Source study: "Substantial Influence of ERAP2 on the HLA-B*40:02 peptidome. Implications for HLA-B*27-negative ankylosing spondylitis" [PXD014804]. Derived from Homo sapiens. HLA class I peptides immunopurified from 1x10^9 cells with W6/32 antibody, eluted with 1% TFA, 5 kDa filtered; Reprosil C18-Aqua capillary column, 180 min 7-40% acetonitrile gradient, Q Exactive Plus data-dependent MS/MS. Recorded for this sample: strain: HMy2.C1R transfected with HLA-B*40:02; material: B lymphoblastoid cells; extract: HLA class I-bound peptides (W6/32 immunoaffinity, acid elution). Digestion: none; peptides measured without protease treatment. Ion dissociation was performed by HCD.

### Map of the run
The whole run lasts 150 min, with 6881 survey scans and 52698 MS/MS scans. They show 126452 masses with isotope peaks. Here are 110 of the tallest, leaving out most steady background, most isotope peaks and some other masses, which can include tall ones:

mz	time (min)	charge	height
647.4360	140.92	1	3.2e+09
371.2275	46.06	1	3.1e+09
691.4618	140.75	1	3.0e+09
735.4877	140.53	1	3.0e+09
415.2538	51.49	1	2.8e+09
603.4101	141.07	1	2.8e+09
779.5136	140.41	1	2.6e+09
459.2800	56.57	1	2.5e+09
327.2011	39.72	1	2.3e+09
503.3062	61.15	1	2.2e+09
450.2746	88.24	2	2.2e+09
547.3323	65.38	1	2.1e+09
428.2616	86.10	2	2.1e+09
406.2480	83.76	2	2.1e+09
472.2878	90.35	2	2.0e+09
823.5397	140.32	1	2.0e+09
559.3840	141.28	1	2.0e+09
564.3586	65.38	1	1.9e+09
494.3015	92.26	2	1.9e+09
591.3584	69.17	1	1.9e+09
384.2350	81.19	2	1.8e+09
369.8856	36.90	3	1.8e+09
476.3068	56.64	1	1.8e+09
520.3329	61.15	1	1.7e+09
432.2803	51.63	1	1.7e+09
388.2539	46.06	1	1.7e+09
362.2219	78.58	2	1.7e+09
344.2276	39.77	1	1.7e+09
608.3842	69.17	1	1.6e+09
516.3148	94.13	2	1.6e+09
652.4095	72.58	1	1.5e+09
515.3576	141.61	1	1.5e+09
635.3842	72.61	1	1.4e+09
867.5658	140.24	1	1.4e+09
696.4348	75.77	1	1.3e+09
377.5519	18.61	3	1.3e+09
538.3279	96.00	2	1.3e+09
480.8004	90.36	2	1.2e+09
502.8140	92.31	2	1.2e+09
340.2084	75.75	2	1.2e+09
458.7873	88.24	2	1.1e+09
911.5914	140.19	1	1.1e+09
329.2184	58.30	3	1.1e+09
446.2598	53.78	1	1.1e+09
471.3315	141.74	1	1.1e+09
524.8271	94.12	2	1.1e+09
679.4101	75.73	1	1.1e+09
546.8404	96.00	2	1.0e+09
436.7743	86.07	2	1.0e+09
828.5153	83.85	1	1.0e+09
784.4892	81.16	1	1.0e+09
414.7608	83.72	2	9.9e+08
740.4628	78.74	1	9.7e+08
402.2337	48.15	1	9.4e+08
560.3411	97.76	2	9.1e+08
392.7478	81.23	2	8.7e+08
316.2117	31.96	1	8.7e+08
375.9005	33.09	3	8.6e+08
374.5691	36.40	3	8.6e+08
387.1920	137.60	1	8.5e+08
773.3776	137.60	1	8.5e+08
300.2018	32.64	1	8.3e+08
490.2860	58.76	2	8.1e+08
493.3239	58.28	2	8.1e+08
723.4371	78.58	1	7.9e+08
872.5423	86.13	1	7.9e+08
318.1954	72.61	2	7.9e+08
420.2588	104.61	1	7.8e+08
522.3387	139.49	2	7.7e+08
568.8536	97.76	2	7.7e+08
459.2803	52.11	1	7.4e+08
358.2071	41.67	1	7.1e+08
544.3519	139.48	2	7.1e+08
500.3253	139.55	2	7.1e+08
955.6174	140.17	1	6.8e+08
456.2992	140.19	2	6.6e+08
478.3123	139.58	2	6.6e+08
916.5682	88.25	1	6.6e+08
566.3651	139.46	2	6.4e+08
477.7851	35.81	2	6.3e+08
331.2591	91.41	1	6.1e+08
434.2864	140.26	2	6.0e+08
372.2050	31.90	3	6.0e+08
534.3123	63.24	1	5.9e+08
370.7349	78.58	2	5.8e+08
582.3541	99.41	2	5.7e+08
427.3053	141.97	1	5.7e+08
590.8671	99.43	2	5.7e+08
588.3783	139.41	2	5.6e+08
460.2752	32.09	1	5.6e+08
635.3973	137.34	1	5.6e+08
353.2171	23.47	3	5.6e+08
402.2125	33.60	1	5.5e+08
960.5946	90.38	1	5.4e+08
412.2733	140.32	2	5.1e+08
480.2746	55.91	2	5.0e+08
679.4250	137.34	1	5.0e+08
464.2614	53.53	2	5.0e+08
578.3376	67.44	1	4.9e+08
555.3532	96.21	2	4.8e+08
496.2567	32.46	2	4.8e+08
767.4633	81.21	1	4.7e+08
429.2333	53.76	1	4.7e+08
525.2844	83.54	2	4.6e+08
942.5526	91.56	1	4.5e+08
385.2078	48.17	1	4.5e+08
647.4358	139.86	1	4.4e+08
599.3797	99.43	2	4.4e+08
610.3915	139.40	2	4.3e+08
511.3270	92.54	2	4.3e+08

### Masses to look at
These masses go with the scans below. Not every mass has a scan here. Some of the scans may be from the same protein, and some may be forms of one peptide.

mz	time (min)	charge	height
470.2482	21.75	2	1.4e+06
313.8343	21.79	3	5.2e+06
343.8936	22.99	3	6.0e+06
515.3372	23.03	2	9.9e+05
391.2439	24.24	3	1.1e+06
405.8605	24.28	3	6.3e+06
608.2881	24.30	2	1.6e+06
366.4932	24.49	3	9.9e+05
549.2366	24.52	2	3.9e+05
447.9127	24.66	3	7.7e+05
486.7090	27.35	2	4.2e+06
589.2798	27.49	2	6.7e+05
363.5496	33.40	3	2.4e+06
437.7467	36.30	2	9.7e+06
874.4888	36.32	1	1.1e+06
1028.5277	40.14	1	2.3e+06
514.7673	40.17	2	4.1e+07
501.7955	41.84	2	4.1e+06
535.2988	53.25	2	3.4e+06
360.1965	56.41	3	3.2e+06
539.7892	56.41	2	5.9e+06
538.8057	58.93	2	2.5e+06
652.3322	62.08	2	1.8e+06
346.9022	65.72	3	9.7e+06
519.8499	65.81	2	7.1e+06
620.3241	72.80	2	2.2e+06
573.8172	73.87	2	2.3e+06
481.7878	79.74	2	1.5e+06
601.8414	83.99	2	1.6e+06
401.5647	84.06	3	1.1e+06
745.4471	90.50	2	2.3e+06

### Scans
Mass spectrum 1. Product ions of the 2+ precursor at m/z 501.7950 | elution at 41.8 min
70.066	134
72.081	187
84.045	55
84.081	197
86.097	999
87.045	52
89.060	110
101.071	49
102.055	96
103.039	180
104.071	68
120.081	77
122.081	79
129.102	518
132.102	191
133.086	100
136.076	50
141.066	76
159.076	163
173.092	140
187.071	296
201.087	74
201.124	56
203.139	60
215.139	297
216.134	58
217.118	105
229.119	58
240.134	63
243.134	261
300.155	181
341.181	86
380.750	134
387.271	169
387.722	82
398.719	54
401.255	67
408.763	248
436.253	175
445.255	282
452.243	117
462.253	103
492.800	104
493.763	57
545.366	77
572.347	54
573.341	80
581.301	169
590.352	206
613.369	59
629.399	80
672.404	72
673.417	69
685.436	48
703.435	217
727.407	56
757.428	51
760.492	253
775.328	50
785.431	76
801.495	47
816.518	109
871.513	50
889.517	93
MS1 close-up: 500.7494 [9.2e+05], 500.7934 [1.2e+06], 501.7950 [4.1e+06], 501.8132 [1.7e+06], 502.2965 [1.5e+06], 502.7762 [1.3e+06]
Call: GELLKKSDL
Confidence: 99%
Peak identities: 132.102 y1, 462.253 y4, 590.352 y5, 703.435 y6, 816.518 y7, 408.763 y7^2+, 187.071 b2, 300.155 b3, 229.119 y2-H2O, 159.076 a2, 84.045 immonium E-H2O, 84.081 immonium K-NH3, 86.097 immonium L/I, 102.055 immonium E

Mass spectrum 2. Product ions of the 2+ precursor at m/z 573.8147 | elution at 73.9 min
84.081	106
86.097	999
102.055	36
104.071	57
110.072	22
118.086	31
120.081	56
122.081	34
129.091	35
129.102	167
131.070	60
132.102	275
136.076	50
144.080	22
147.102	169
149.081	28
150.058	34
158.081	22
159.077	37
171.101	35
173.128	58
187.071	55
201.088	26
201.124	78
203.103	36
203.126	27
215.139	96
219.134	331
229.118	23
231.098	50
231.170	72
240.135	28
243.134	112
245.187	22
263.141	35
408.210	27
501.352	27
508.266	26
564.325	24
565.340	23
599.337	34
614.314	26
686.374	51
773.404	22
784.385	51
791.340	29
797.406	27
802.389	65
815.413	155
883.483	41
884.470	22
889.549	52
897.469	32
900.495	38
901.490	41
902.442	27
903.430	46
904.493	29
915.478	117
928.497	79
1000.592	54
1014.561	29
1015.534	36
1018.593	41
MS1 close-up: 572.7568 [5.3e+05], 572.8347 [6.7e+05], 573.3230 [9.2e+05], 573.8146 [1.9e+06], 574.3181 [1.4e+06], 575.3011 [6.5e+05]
Call: LEKLDTDISL
Confidence: 98%
Peak identities: 132.102 y1, 219.134 y2, 904.493 y8, 243.134 b2, 599.337 b5, 815.413 b7, 408.210 b7^2+, 928.497 b8, 1015.534 b9, 508.266 b9^2+, 201.124 y2-H2O, 797.406 b7-H2O, 215.139 a2, 229.118 int(LD), 84.081 immonium K-NH3, 86.097 immonium L/I, 102.055 immonium E

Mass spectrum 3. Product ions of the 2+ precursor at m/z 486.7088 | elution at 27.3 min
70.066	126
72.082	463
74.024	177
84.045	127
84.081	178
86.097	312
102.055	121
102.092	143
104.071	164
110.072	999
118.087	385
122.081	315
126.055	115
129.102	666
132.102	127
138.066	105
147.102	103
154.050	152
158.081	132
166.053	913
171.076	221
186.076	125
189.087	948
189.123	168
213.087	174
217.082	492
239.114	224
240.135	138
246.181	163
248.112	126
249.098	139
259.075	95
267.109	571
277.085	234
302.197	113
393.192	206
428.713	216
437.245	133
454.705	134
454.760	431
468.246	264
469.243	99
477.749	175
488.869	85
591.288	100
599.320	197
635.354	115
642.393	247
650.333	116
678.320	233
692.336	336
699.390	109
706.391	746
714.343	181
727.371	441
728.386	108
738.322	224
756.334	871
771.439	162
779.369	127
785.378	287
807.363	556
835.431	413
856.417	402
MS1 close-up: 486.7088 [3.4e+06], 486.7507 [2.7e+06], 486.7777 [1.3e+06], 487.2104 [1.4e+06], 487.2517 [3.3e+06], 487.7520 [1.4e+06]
Call: SEGRTFEM(+15.99)
Confidence: 90%
Peak identities: 166.053 y1, 756.334 y6, 217.082 b2, 678.320 b6, 807.363 b7, 277.085 y2-H2O, 692.336 y6-CH4SO, 738.322 y6-H2O, 189.087 a2, 779.369 a7, 84.045 immonium E-H2O, 102.055 immonium E

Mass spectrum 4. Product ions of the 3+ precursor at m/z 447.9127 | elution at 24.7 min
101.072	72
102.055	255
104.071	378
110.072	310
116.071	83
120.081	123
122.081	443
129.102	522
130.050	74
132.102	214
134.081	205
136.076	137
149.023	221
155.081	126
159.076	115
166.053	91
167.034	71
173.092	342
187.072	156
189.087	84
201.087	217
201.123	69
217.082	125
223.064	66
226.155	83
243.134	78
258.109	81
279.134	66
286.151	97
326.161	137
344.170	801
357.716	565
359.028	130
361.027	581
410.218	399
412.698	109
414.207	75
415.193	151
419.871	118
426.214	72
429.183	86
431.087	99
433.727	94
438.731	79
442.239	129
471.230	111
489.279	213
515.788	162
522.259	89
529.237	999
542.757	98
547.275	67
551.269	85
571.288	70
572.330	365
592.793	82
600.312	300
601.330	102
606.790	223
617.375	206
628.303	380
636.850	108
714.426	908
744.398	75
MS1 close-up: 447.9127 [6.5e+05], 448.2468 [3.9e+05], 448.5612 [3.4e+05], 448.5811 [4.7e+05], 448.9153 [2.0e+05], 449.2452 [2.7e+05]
Call: REENVPKNRSL
Confidence: 99%
Peak identities: 132.102 y1, 489.279 y4, 617.375 y5, 714.426 y6, 357.716 y6^2+, 286.151 b2, 415.193 b3, 529.237 b4, 628.303 b5, 201.123 y2-H2O, 600.312 a5, 442.239 precursor-NH3^3+, 102.055 immonium E

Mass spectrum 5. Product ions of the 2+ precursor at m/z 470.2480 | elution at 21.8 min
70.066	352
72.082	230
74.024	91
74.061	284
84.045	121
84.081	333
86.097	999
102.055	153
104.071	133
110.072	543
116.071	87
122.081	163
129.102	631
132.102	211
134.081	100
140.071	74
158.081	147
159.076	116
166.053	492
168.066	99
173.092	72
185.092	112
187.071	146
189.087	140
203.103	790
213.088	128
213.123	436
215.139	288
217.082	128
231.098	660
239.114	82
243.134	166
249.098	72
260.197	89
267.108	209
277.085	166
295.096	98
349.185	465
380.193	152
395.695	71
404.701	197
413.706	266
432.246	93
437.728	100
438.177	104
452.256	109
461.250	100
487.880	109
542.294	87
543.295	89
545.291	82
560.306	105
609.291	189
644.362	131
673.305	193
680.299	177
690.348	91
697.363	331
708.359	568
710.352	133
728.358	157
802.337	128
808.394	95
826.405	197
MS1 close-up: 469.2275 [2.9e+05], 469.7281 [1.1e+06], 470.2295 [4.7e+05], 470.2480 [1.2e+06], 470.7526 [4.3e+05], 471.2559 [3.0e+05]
Call: IEHQGDKL
Confidence: 99%
Peak identities: 132.102 y1, 260.197 y2, 432.246 y4, 560.306 y5, 697.363 y6, 349.185 y6^2+, 826.405 y7, 413.706 y7^2+, 243.134 b2, 380.193 b3, 680.299 b6, 808.394 b7, 404.701 b7^2+, 542.294 y5-H2O, 395.695 b7-H2O^2+, 215.139 a2, 84.045 immonium E-H2O, 84.081 immonium K-NH3, 86.097 immonium L/I, 102.055 immonium E, 110.072 immonium H
Apparently also in the isolation window: TEVKSVEM(+15.99)/2 at m/z 469.73, with 166.053 y1, 231.098 b2, 295.096 y2, 545.291 b5, 609.291 y5, 644.362 b6, 708.359 y6

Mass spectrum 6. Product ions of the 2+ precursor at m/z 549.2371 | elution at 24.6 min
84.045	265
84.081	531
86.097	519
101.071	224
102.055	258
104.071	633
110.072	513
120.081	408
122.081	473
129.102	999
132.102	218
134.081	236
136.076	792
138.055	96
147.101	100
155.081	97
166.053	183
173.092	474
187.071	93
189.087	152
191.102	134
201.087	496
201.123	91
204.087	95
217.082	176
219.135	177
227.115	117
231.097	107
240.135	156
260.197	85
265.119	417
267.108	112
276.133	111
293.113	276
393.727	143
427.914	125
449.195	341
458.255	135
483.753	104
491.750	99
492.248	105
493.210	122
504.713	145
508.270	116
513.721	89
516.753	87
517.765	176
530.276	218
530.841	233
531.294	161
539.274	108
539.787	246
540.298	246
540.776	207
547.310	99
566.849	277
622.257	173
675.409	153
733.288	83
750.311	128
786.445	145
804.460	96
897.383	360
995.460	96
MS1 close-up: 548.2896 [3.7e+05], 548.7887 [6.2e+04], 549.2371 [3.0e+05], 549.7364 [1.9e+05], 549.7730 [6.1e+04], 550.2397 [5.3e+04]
Call: AEFQEHEHA
Confidence: 99%
Peak identities: 227.115 y2, 493.210 y4, 622.257 y5, 750.311 y6, 897.383 y7, 449.195 y7^2+, 513.721 y8^2+, 201.087 b2, 504.713 b8^2+, 733.288 y6-NH3, 173.092 a2, 84.045 immonium E-H2O, 101.071 immonium Q, 102.055 immonium E, 110.072 immonium H, 120.081 immonium F

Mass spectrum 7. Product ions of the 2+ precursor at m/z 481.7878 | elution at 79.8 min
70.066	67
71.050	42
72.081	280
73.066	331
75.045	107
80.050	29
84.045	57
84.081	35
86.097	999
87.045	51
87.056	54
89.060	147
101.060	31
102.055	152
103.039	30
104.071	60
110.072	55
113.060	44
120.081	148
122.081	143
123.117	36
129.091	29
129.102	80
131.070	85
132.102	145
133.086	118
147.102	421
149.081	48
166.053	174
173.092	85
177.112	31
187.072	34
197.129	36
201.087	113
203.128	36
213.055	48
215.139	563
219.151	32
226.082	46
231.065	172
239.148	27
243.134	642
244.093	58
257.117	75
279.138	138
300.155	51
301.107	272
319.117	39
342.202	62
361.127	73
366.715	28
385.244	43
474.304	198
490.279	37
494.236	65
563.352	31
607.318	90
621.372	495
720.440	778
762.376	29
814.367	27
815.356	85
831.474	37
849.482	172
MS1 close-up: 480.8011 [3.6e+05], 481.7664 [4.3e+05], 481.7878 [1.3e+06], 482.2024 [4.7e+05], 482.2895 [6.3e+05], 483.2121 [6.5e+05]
Call: LEVFSRVL
Confidence: 99%
Peak identities: 132.102 y1, 474.304 y4, 621.372 y5, 720.440 y6, 849.482 y7, 243.134 b2, 342.202 b3, 831.474 b7, 215.139 a2, 490.279 int(VFSR), 72.081 immonium V, 84.045 immonium E-H2O, 86.097 immonium L/I, 102.055 immonium E, 120.081 immonium F

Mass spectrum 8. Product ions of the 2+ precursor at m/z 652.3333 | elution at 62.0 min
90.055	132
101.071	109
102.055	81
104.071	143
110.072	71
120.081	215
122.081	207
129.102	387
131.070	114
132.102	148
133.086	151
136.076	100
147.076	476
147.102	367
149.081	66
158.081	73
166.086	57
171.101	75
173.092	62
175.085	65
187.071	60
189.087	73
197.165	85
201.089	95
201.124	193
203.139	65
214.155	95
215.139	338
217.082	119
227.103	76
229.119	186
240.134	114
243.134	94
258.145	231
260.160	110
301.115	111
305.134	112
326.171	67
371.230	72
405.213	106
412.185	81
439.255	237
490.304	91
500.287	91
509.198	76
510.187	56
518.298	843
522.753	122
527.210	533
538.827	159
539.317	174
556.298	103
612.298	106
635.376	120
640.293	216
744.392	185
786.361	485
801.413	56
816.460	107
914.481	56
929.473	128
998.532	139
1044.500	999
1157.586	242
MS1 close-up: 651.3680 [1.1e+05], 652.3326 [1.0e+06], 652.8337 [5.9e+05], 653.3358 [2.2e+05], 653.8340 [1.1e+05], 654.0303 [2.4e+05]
Call: KEFLPEGQDIGA
Confidence: 99%
Peak identities: 90.055 y1, 147.076 y2, 260.160 y3, 786.361 y8, 258.145 b2, 405.213 b3, 518.298 b4, 744.392 b6, 801.413 b7, 929.473 b8, 1044.500 b9, 522.753 b9^2+, 1157.586 b10, 240.134 b2-H2O, 500.287 b4-H2O, 490.304 a4, 187.071 int(EG), 201.124 int(DI-CO), 227.103 int(PE), 229.119 int(DI), 301.115 int(GQD), 412.185 int(PEGQ), 527.210 int(PEGQD), 640.293 int(PEGQDI), 101.071 immonium Q, 102.055 immonium E, 120.081 immonium F

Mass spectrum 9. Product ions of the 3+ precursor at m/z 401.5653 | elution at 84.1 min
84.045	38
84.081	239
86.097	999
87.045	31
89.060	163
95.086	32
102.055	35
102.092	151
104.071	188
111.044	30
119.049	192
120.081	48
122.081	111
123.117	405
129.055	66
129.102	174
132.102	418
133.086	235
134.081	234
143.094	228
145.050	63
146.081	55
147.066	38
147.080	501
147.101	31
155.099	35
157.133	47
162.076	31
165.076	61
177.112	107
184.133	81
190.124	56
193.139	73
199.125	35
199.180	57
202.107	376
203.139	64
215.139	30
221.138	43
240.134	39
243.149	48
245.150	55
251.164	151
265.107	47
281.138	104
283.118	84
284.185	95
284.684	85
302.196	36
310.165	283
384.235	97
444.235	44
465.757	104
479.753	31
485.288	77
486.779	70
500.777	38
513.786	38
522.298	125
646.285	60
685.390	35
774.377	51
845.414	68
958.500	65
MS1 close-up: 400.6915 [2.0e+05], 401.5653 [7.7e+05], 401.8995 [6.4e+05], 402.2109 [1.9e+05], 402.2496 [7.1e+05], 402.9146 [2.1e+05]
Call: KESWDKILAL
Confidence: 99%
Peak identities: 132.102 y1, 203.139 y2, 646.285 b5, 774.377 b6, 444.235 b7^2+, 500.777 b8^2+, 240.134 b2-H2O, 84.045 immonium E-H2O, 84.081 immonium K-NH3, 86.097 immonium L/I, 102.055 immonium E

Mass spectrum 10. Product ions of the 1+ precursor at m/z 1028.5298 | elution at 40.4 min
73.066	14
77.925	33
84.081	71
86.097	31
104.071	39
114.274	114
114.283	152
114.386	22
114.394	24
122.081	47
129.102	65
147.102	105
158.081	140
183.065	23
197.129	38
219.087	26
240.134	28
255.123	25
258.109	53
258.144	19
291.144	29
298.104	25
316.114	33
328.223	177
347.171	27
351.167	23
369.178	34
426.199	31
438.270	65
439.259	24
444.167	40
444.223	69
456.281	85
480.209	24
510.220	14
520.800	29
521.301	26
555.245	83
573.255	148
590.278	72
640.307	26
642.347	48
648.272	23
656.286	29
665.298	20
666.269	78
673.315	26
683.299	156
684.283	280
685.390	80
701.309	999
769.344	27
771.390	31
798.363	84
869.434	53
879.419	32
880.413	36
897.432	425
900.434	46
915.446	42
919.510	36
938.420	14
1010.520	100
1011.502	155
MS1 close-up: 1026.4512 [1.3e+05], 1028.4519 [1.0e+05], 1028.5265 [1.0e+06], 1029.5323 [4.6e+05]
Call: KEGEEQPVL
Confidence: 98%
Peak identities: 328.223 y3, 456.281 y4, 771.390 y7, 900.434 y8, 258.144 b2, 573.255 b5, 701.309 b6, 798.363 b7, 897.432 b8, 438.270 y4-H2O, 439.259 y4-NH3, 426.199 b4-H2O, 555.245 b5-H2O, 683.299 b6-H2O, 684.283 b6-NH3, 879.419 b8-H2O, 880.413 b8-NH3, 673.315 a6, 869.434 a8, 1010.520 precursor-H2O, 1011.502 precursor-NH3, 197.129 int(PV), 258.109 int(EQ), 298.104 int(EGE-H2O), 316.114 int(EGE), 84.081 immonium K-NH3, 86.097 immonium L/I

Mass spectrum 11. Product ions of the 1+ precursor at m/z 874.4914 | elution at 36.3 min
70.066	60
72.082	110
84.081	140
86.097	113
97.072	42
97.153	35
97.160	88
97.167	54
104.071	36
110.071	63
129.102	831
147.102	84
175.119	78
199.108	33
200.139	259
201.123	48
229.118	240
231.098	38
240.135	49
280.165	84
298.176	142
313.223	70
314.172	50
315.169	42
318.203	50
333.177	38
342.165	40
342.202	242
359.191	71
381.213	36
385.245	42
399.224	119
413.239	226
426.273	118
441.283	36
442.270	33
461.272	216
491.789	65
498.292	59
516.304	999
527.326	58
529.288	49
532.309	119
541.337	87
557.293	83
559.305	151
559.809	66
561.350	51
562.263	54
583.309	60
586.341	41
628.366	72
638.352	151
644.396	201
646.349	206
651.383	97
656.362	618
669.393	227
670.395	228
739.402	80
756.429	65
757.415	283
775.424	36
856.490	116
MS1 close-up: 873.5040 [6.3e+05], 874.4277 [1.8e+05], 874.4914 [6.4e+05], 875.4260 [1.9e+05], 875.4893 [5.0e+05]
Call: TEKPTVTV
Confidence: 99%
Peak identities: 318.203 y3, 516.304 y5, 644.396 y6, 231.098 b2, 359.191 b3, 557.293 b5, 656.362 b6, 757.415 b7, 201.123 y2-H2O, 498.292 y5-H2O, 638.352 b6-H2O, 739.402 b7-H2O, 628.366 a6, 280.165 int(PTV-H2O), 298.176 int(PTV), 399.224 int(PTVT), 426.273 int(KPTV), 70.066 immonium P, 72.082 immonium V, 84.081 immonium K-NH3

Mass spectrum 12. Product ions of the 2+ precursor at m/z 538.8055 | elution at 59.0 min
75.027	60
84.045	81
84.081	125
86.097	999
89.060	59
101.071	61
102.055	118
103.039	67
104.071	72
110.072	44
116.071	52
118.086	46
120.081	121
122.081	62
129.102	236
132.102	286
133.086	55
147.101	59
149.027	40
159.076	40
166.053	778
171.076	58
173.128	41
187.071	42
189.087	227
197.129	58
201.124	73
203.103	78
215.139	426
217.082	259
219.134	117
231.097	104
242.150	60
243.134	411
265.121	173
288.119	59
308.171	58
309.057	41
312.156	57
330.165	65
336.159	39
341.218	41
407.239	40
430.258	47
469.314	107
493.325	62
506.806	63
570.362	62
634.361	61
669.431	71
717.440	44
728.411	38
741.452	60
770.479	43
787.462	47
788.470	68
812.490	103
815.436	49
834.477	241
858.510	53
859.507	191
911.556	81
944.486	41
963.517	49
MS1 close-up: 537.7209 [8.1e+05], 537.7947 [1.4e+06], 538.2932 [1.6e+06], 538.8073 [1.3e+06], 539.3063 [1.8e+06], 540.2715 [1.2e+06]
Call: LESIKGIAVM(+15.99)
Confidence: 99%
Peak identities: 166.053 y1, 265.121 y2, 336.159 y3, 634.361 y6, 834.477 y8, 963.517 y9, 243.134 b2, 330.165 b3, 741.452 b7, 812.490 b8, 911.556 b9, 201.124 y2-CH4SO, 570.362 y6-CH4SO, 770.479 y8-CH4SO, 312.156 b3-H2O, 215.139 a2, 506.806 precursor-CH4SO^2+, 189.087 int(ES-CO), 217.082 int(ES), 242.150 int(GIA), 341.218 int(GIAV), 84.045 immonium E-H2O, 84.081 immonium K-NH3, 86.097 immonium L/I, 102.055 immonium E

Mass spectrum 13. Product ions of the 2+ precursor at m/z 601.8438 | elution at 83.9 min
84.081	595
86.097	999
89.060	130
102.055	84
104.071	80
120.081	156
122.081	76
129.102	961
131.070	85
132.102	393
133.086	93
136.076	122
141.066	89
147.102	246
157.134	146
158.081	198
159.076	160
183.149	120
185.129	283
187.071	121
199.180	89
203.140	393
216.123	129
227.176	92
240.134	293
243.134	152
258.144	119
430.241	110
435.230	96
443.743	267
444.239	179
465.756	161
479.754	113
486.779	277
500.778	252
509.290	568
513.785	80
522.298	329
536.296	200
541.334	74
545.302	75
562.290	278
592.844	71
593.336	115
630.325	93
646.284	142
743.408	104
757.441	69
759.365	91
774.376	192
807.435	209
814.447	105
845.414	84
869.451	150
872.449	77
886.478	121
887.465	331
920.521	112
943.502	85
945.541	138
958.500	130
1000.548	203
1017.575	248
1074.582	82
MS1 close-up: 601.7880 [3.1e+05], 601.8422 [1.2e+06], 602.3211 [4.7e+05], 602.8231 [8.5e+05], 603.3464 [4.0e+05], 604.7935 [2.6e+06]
The same neutral mass as scan 9, at another charge and at about the same time. The peaks in common include scan 9's b5, b6, b7^2+, b8^2+, y1 and y2.
Call: KESWDKILAL
Confidence: 99%
Peak identities: 132.102 y1, 203.140 y2, 945.541 y8, 1074.582 y9, 258.144 b2, 646.284 b5, 774.376 b6, 887.465 b7, 444.239 b7^2+, 1000.548 b8, 500.778 b8^2+, 536.296 b9^2+, 185.129 y2-H2O, 240.134 b2-H2O, 869.451 b7-H2O, 435.230 b7-H2O^2+, 592.844 precursor-H2O^2+, 593.336 precursor-NH3^2+, 84.081 immonium K-NH3, 86.097 immonium L/I, 102.055 immonium E
Apparently also in the isolation window: GEPLGRVSFEL/2 at m/z 602.32, with 187.071 b2, 807.435 y7, 920.521 y8, 943.502 b9, 1017.575 y9

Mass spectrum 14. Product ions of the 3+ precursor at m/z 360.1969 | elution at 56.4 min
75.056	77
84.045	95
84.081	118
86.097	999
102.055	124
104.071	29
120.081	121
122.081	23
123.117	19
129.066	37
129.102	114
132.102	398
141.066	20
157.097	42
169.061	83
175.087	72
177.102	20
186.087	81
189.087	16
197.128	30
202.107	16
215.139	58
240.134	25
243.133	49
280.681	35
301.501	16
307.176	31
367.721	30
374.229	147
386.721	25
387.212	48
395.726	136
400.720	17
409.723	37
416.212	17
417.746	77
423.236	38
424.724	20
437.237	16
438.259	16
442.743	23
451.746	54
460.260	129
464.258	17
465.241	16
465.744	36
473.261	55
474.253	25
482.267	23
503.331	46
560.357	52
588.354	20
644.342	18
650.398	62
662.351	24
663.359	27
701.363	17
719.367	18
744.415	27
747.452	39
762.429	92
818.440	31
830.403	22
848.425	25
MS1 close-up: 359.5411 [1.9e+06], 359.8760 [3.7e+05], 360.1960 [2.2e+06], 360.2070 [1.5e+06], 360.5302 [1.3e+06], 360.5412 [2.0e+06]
Call: KEKFEGVEL
Confidence: 99%
Peak identities: 132.102 y1, 662.351 b5, 719.367 b6, 818.440 b7, 409.723 b7^2+, 243.133 y2-H2O, 240.134 b2-H2O, 644.342 b5-H2O, 701.363 b6-H2O, 400.720 b7-H2O^2+, 465.241 b8-H2O^2+, 129.102 int(GV-CO), 157.097 int(GV), 84.045 immonium E-H2O, 84.081 immonium K-NH3, 86.097 immonium L/I, 102.055 immonium E, 120.081 immonium F

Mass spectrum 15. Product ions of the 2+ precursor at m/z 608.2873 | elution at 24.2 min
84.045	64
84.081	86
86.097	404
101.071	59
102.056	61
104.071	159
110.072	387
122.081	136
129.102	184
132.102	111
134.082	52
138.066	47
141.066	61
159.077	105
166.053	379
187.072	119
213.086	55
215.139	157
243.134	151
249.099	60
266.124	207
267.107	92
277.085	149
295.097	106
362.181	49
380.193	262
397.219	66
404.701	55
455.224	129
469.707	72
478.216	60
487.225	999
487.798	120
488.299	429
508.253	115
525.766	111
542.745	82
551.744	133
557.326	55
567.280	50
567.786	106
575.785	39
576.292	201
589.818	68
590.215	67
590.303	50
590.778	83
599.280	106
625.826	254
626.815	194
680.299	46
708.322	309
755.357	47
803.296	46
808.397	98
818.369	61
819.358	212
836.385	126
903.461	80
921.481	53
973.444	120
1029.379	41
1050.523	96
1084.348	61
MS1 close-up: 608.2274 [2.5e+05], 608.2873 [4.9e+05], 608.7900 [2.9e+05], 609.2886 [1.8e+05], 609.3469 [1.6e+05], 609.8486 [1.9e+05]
Compared with scan 5, the neutral mass is about 276.08 Da heavier. Recurring here: that scan's b2, b3, b6, b7 and b7^2+. Shifted by that mass, divided by the ion's charge: scan 5's y4 to 708.322 (y6 here), y5 to 836.385 (y7 here), y6 to 973.444 (y8 here), y6^2+ to 487.225 (y8^2+ here), y7^2+ to 551.744 (y9^2+ here).
Call: IEHQGDKLEM(+15.99)
Confidence: 99%
Peak identities: 166.053 y1, 295.097 y2, 708.322 y6, 836.385 y7, 973.444 y8, 487.225 y8^2+, 551.744 y9^2+, 243.134 b2, 380.193 b3, 508.253 b4, 680.299 b6, 808.397 b7, 404.701 b7^2+, 921.481 b8, 1050.523 b9, 525.766 b9^2+, 277.085 y2-H2O, 818.369 y7-H2O, 819.358 y7-NH3, 455.224 y8-CH4SO^2+, 478.216 y8-H2O^2+, 542.745 y9-H2O^2+, 362.181 b3-H2O, 903.461 b8-H2O, 215.139 a2, 576.292 precursor-CH4SO^2+, 599.280 precursor-H2O^2+, 249.099 int(EH-H2O), 266.124 int(HQ), 267.107 int(EH), 84.045 immonium E-H2O, 84.081 immonium K-NH3, 86.097 immonium L/I, 101.071 immonium Q, 102.056 immonium E, 110.072 immonium H

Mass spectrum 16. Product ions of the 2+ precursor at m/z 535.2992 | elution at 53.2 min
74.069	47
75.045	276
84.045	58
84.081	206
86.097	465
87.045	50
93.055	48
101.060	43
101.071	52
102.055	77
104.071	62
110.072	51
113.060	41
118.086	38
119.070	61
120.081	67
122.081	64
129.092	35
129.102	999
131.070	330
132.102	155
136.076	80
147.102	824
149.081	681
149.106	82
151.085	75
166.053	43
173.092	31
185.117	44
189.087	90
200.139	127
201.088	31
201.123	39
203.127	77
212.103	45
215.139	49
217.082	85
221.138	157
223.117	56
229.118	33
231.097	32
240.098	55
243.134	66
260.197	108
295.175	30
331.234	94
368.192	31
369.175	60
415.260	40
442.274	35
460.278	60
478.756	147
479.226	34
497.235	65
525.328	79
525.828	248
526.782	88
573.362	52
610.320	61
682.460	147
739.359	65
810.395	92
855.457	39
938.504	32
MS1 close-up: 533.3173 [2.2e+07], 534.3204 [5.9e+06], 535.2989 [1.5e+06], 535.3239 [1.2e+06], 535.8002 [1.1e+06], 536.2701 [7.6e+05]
Call: (-17.03)-QEKQIEAKI
Confidence: 99%
Peak identities: 132.102 y1, 260.197 y2, 331.234 y3, 460.278 y4, 573.362 y5, 415.260 y7^2+, 369.175 b3, 497.235 b4, 610.320 b5, 739.359 b6, 810.395 b7, 479.226 b4-H2O, 84.045 a1, 526.782 precursor-NH3^2+, 84.081 immonium K-NH3, 86.097 immonium L/I, 101.071 immonium Q, 102.055 immonium E

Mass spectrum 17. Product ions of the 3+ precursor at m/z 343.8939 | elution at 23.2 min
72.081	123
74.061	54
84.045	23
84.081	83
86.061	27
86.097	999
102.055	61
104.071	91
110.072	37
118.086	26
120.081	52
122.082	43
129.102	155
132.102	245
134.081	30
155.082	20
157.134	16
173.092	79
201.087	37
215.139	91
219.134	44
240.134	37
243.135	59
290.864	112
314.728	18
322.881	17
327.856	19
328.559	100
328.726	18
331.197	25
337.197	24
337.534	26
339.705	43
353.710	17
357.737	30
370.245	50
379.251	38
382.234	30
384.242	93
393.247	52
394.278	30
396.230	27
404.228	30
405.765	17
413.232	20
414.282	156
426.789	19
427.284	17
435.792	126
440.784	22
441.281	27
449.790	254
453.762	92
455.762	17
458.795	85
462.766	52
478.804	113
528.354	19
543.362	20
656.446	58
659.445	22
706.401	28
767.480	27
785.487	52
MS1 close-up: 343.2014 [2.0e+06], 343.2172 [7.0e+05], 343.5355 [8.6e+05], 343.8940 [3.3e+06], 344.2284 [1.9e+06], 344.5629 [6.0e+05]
Call: LEKKSKAII
Confidence: 99%
Peak identities: 132.102 y1, 659.445 y6, 394.278 y7^2+, 458.795 y8^2+, 243.135 b2, 785.487 b7, 393.247 b7^2+, 449.790 b8^2+, 767.480 b7-H2O, 384.242 b7-H2O^2+, 440.784 b8-H2O^2+, 441.281 b8-NH3^2+, 215.139 a2, 84.045 immonium E-H2O, 84.081 immonium K-NH3, 86.097 immonium L/I, 102.055 immonium E

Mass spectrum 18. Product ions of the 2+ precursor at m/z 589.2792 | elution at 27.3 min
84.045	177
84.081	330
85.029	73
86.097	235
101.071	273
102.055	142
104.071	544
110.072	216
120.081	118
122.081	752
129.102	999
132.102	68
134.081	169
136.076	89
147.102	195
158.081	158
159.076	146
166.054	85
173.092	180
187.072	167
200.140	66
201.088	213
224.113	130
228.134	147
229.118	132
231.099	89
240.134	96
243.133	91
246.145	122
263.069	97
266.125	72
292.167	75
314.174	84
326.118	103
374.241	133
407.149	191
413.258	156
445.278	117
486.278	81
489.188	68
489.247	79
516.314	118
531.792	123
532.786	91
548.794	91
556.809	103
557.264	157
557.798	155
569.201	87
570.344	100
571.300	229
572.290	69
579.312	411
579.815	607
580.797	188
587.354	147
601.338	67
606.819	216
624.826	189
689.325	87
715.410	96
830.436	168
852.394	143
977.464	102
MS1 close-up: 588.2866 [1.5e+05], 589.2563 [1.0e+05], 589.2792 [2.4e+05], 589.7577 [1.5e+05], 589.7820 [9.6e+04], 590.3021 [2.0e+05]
Call: AEM(+15.99)DGAAAAKQV
Confidence: 90%
Peak identities: 246.145 y2, 374.241 y3, 445.278 y4, 516.314 y5, 587.354 y6, 715.410 y8, 830.436 y9, 977.464 y10, 489.247 y10^2+, 201.088 b2, 228.134 y2-H2O, 229.118 y2-NH3, 173.092 a2, 84.045 immonium E-H2O, 84.081 immonium K-NH3, 101.071 immonium Q, 102.055 immonium E

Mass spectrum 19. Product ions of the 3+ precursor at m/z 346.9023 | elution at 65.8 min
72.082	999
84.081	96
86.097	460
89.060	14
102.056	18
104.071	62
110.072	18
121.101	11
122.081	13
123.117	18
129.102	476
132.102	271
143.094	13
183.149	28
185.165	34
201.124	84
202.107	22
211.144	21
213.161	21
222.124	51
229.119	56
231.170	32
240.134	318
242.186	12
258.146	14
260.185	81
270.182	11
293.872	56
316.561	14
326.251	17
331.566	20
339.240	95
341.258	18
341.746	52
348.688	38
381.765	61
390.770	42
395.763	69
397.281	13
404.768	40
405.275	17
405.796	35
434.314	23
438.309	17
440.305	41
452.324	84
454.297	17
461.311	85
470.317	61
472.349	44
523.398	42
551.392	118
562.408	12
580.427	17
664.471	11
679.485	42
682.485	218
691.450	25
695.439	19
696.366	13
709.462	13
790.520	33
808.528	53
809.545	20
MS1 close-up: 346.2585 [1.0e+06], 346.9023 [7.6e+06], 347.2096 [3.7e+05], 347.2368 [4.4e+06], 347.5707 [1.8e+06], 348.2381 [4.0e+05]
Call: VEKPLKLVL
Confidence: 99%
Peak identities: 132.102 y1, 231.170 y2, 472.349 y4, 682.485 y6, 341.746 y6^2+, 405.796 y7^2+, 470.317 y8^2+, 229.119 b2, 695.439 b6, 808.528 b7, 404.768 b7^2+, 454.297 b8^2+, 213.161 y2-H2O, 397.281 y7-NH3^2+, 461.311 y8-H2O^2+, 790.520 b7-H2O, 395.763 b7-H2O^2+, 201.124 a2, 183.149 int(PL-CO), 211.144 int(PL), 240.134 int(EK-H2O), 242.186 int(LK), 258.146 int(EK), 339.240 int(KPL), 452.324 int(PLKL), 551.392 int(PLKLV), 72.082 immonium V, 84.081 immonium K-NH3, 86.097 immonium L/I, 102.056 immonium E

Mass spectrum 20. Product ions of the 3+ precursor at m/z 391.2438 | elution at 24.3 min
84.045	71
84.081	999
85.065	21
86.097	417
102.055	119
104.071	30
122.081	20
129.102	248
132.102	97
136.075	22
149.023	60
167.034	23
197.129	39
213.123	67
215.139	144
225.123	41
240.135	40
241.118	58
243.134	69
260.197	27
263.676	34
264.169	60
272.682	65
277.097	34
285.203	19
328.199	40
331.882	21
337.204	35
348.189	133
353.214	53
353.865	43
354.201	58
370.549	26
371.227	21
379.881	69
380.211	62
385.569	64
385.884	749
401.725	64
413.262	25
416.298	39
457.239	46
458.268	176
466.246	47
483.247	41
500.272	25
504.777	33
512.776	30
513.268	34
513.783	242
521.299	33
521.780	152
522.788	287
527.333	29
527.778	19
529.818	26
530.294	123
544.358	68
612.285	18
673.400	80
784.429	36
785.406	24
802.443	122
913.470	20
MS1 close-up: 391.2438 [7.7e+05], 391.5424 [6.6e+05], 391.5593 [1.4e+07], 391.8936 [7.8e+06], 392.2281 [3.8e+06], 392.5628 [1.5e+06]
Call: KELREQKKL
Confidence: 95%
Peak identities: 132.102 y1, 260.197 y2, 371.227 b3, 527.333 b4, 264.169 b4^2+, 784.429 b6, 240.135 b2-H2O, 241.118 b2-NH3, 353.214 b3-H2O, 354.201 b3-NH3, 385.569 precursor-NH3^3+, 84.045 immonium E-H2O, 84.081 immonium K-NH3, 86.097 immonium L/I, 102.055 immonium E
Apparently also in the isolation window: KELEEQRKL/3 at m/z 391.56, with 416.298 y3, 500.272 b4, 544.358 y4, 673.400 y5, 802.443 y6, 913.470 b7

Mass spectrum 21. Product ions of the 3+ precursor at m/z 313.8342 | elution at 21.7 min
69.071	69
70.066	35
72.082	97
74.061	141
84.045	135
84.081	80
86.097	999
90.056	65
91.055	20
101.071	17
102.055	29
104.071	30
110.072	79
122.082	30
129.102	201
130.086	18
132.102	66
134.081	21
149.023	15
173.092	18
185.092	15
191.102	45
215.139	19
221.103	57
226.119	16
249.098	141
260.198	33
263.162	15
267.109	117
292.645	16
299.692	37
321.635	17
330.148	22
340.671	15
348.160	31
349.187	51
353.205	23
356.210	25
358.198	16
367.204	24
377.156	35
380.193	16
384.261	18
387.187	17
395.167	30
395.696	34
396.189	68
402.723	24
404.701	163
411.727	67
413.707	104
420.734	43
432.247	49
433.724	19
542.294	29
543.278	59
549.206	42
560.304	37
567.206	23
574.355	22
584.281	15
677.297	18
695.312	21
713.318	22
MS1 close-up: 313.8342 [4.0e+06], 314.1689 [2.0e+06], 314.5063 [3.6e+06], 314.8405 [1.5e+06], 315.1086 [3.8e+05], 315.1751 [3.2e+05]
The same neutral mass as scan 5, at another charge and at about the same time. Shared peaks include that scan's b3, b7^2+, y1, y2, y4, y5, y6^2+ and y7^2+.
Call: IEHQGDKL
Confidence: 99%
Peak identities: 132.102 y1, 260.198 y2, 432.247 y4, 560.304 y5, 349.187 y6^2+, 413.707 y7^2+, 380.193 b3, 404.701 b7^2+, 358.198 y3-NH3, 542.294 y5-H2O, 543.278 y5-NH3, 340.671 y6-NH3^2+, 395.696 b7-H2O^2+, 396.189 b7-NH3^2+, 215.139 a2, 249.098 int(EH-H2O), 267.109 int(EH), 377.156 int(EHQ-H2O), 395.167 int(EHQ), 84.045 immonium E-H2O, 84.081 immonium K-NH3, 86.097 immonium L/I, 101.071 immonium Q, 102.055 immonium E, 110.072 immonium H

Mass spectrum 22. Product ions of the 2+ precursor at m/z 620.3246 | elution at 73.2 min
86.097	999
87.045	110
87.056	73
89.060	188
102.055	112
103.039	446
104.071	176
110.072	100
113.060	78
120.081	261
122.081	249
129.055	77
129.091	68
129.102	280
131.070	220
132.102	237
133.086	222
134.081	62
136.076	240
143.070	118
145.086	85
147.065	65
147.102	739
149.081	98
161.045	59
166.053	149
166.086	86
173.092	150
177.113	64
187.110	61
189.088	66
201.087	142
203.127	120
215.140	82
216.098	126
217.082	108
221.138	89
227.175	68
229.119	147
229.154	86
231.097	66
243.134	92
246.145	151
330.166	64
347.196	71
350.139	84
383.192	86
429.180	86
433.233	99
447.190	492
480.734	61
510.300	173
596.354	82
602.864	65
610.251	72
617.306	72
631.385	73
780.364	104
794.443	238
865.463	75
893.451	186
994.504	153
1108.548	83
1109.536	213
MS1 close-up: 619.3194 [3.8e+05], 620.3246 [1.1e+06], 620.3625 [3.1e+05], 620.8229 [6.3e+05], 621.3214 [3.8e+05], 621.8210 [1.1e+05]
Call: AEM(+15.99)LRYITNL
Confidence: 99%
Peak identities: 132.102 y1, 246.145 y2, 347.196 y3, 201.087 b2, 617.306 b5, 780.364 b6, 893.451 b7, 994.504 b8, 1108.548 b9, 229.119 y2-NH3, 330.166 y3-NH3, 173.092 a2, 865.463 a7, 86.097 immonium L/I, 87.056 immonium N, 102.055 immonium E, 136.076 immonium Y

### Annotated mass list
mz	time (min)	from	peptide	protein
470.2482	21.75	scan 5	IEHQGDKL	ODF2
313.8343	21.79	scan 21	IEHQGDKL	ODF2
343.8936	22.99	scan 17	LEKKSKAII	EIF4G1
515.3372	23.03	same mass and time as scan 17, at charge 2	LEKKSKAII	EIF4G1
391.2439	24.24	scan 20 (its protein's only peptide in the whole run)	KELREQKKL	GOLGA6L2 (rests on one peptide)
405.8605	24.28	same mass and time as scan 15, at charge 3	IEHQGDKLEM(+15.99)	ODF2
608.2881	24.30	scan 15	IEHQGDKLEM(+15.99)	ODF2
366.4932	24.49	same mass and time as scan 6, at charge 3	AEFQEHEHA	RBM28
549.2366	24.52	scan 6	AEFQEHEHA	RBM28
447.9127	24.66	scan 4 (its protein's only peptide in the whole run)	REENVPKNRSL	PTPRN2 (rests on one peptide)
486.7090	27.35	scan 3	SEGRTFEM(+15.99)	FLNB
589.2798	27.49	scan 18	AEM(+15.99)DGAAAAKQV	ODF2
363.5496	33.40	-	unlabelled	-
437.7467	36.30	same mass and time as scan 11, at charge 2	TEKPTVTV	EIF4G1
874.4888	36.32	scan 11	TEKPTVTV	EIF4G1
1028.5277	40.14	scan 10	KEGEEQPVL	UBR5
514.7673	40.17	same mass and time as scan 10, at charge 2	KEGEEQPVL	UBR5
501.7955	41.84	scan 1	GELLKKSDL	PRIM1
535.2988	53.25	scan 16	(-17.03)-QEKQIEAKI	CENPH
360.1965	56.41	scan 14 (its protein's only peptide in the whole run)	KEKFEGVEL	USP14 (rests on one peptide)
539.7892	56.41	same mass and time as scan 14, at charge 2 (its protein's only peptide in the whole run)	KEKFEGVEL	USP14 (rests on one peptide)
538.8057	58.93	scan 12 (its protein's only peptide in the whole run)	LESIKGIAVM(+15.99)	SFXN4 (rests on one peptide)
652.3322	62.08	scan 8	KEFLPEGQDIGA	EIF4G1
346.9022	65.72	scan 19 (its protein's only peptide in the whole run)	VEKPLKLVL	BRD7 (rests on one peptide)
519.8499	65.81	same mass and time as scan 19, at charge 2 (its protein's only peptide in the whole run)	VEKPLKLVL	BRD7 (rests on one peptide)
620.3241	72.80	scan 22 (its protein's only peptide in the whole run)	AEM(+15.99)LRYITNL	TSPYL1 (rests on one peptide)
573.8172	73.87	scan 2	LEKLDTDISL	NELFCD
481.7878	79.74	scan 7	LEVFSRVL	NELFCD
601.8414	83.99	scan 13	KESWDKILAL	PRIM1
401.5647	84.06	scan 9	KESWDKILAL	PRIM1
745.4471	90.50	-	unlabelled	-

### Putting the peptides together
- Scans 1, 9 and 13: 2 peptides of DNA primase small subunit (PRIM1, P49642). These scans cover residues 237-246 and 408-416 of its 420 residues.
- Scans 2 and 7: 2 peptides of Negative elongation factor C/D (NELFCD, Q8IXH7). These scans cover residues 198-205 and 520-529 of its 590 residues.
- Scans 5, 15, 18 and 21: 3 peptides of Outer dense fiber protein 2 (ODF2, Q5BJF6). These scans cover residues 214-225 and 638-647 of its 829 residues.
- Scans 8, 11 and 17: 3 peptides of Eukaryotic translation initiation factor 4 gamma 1 (EIF4G1, Q04637). These scans cover residues 830-837, 1242-1250 and 1404-1415 of its 1599 residues.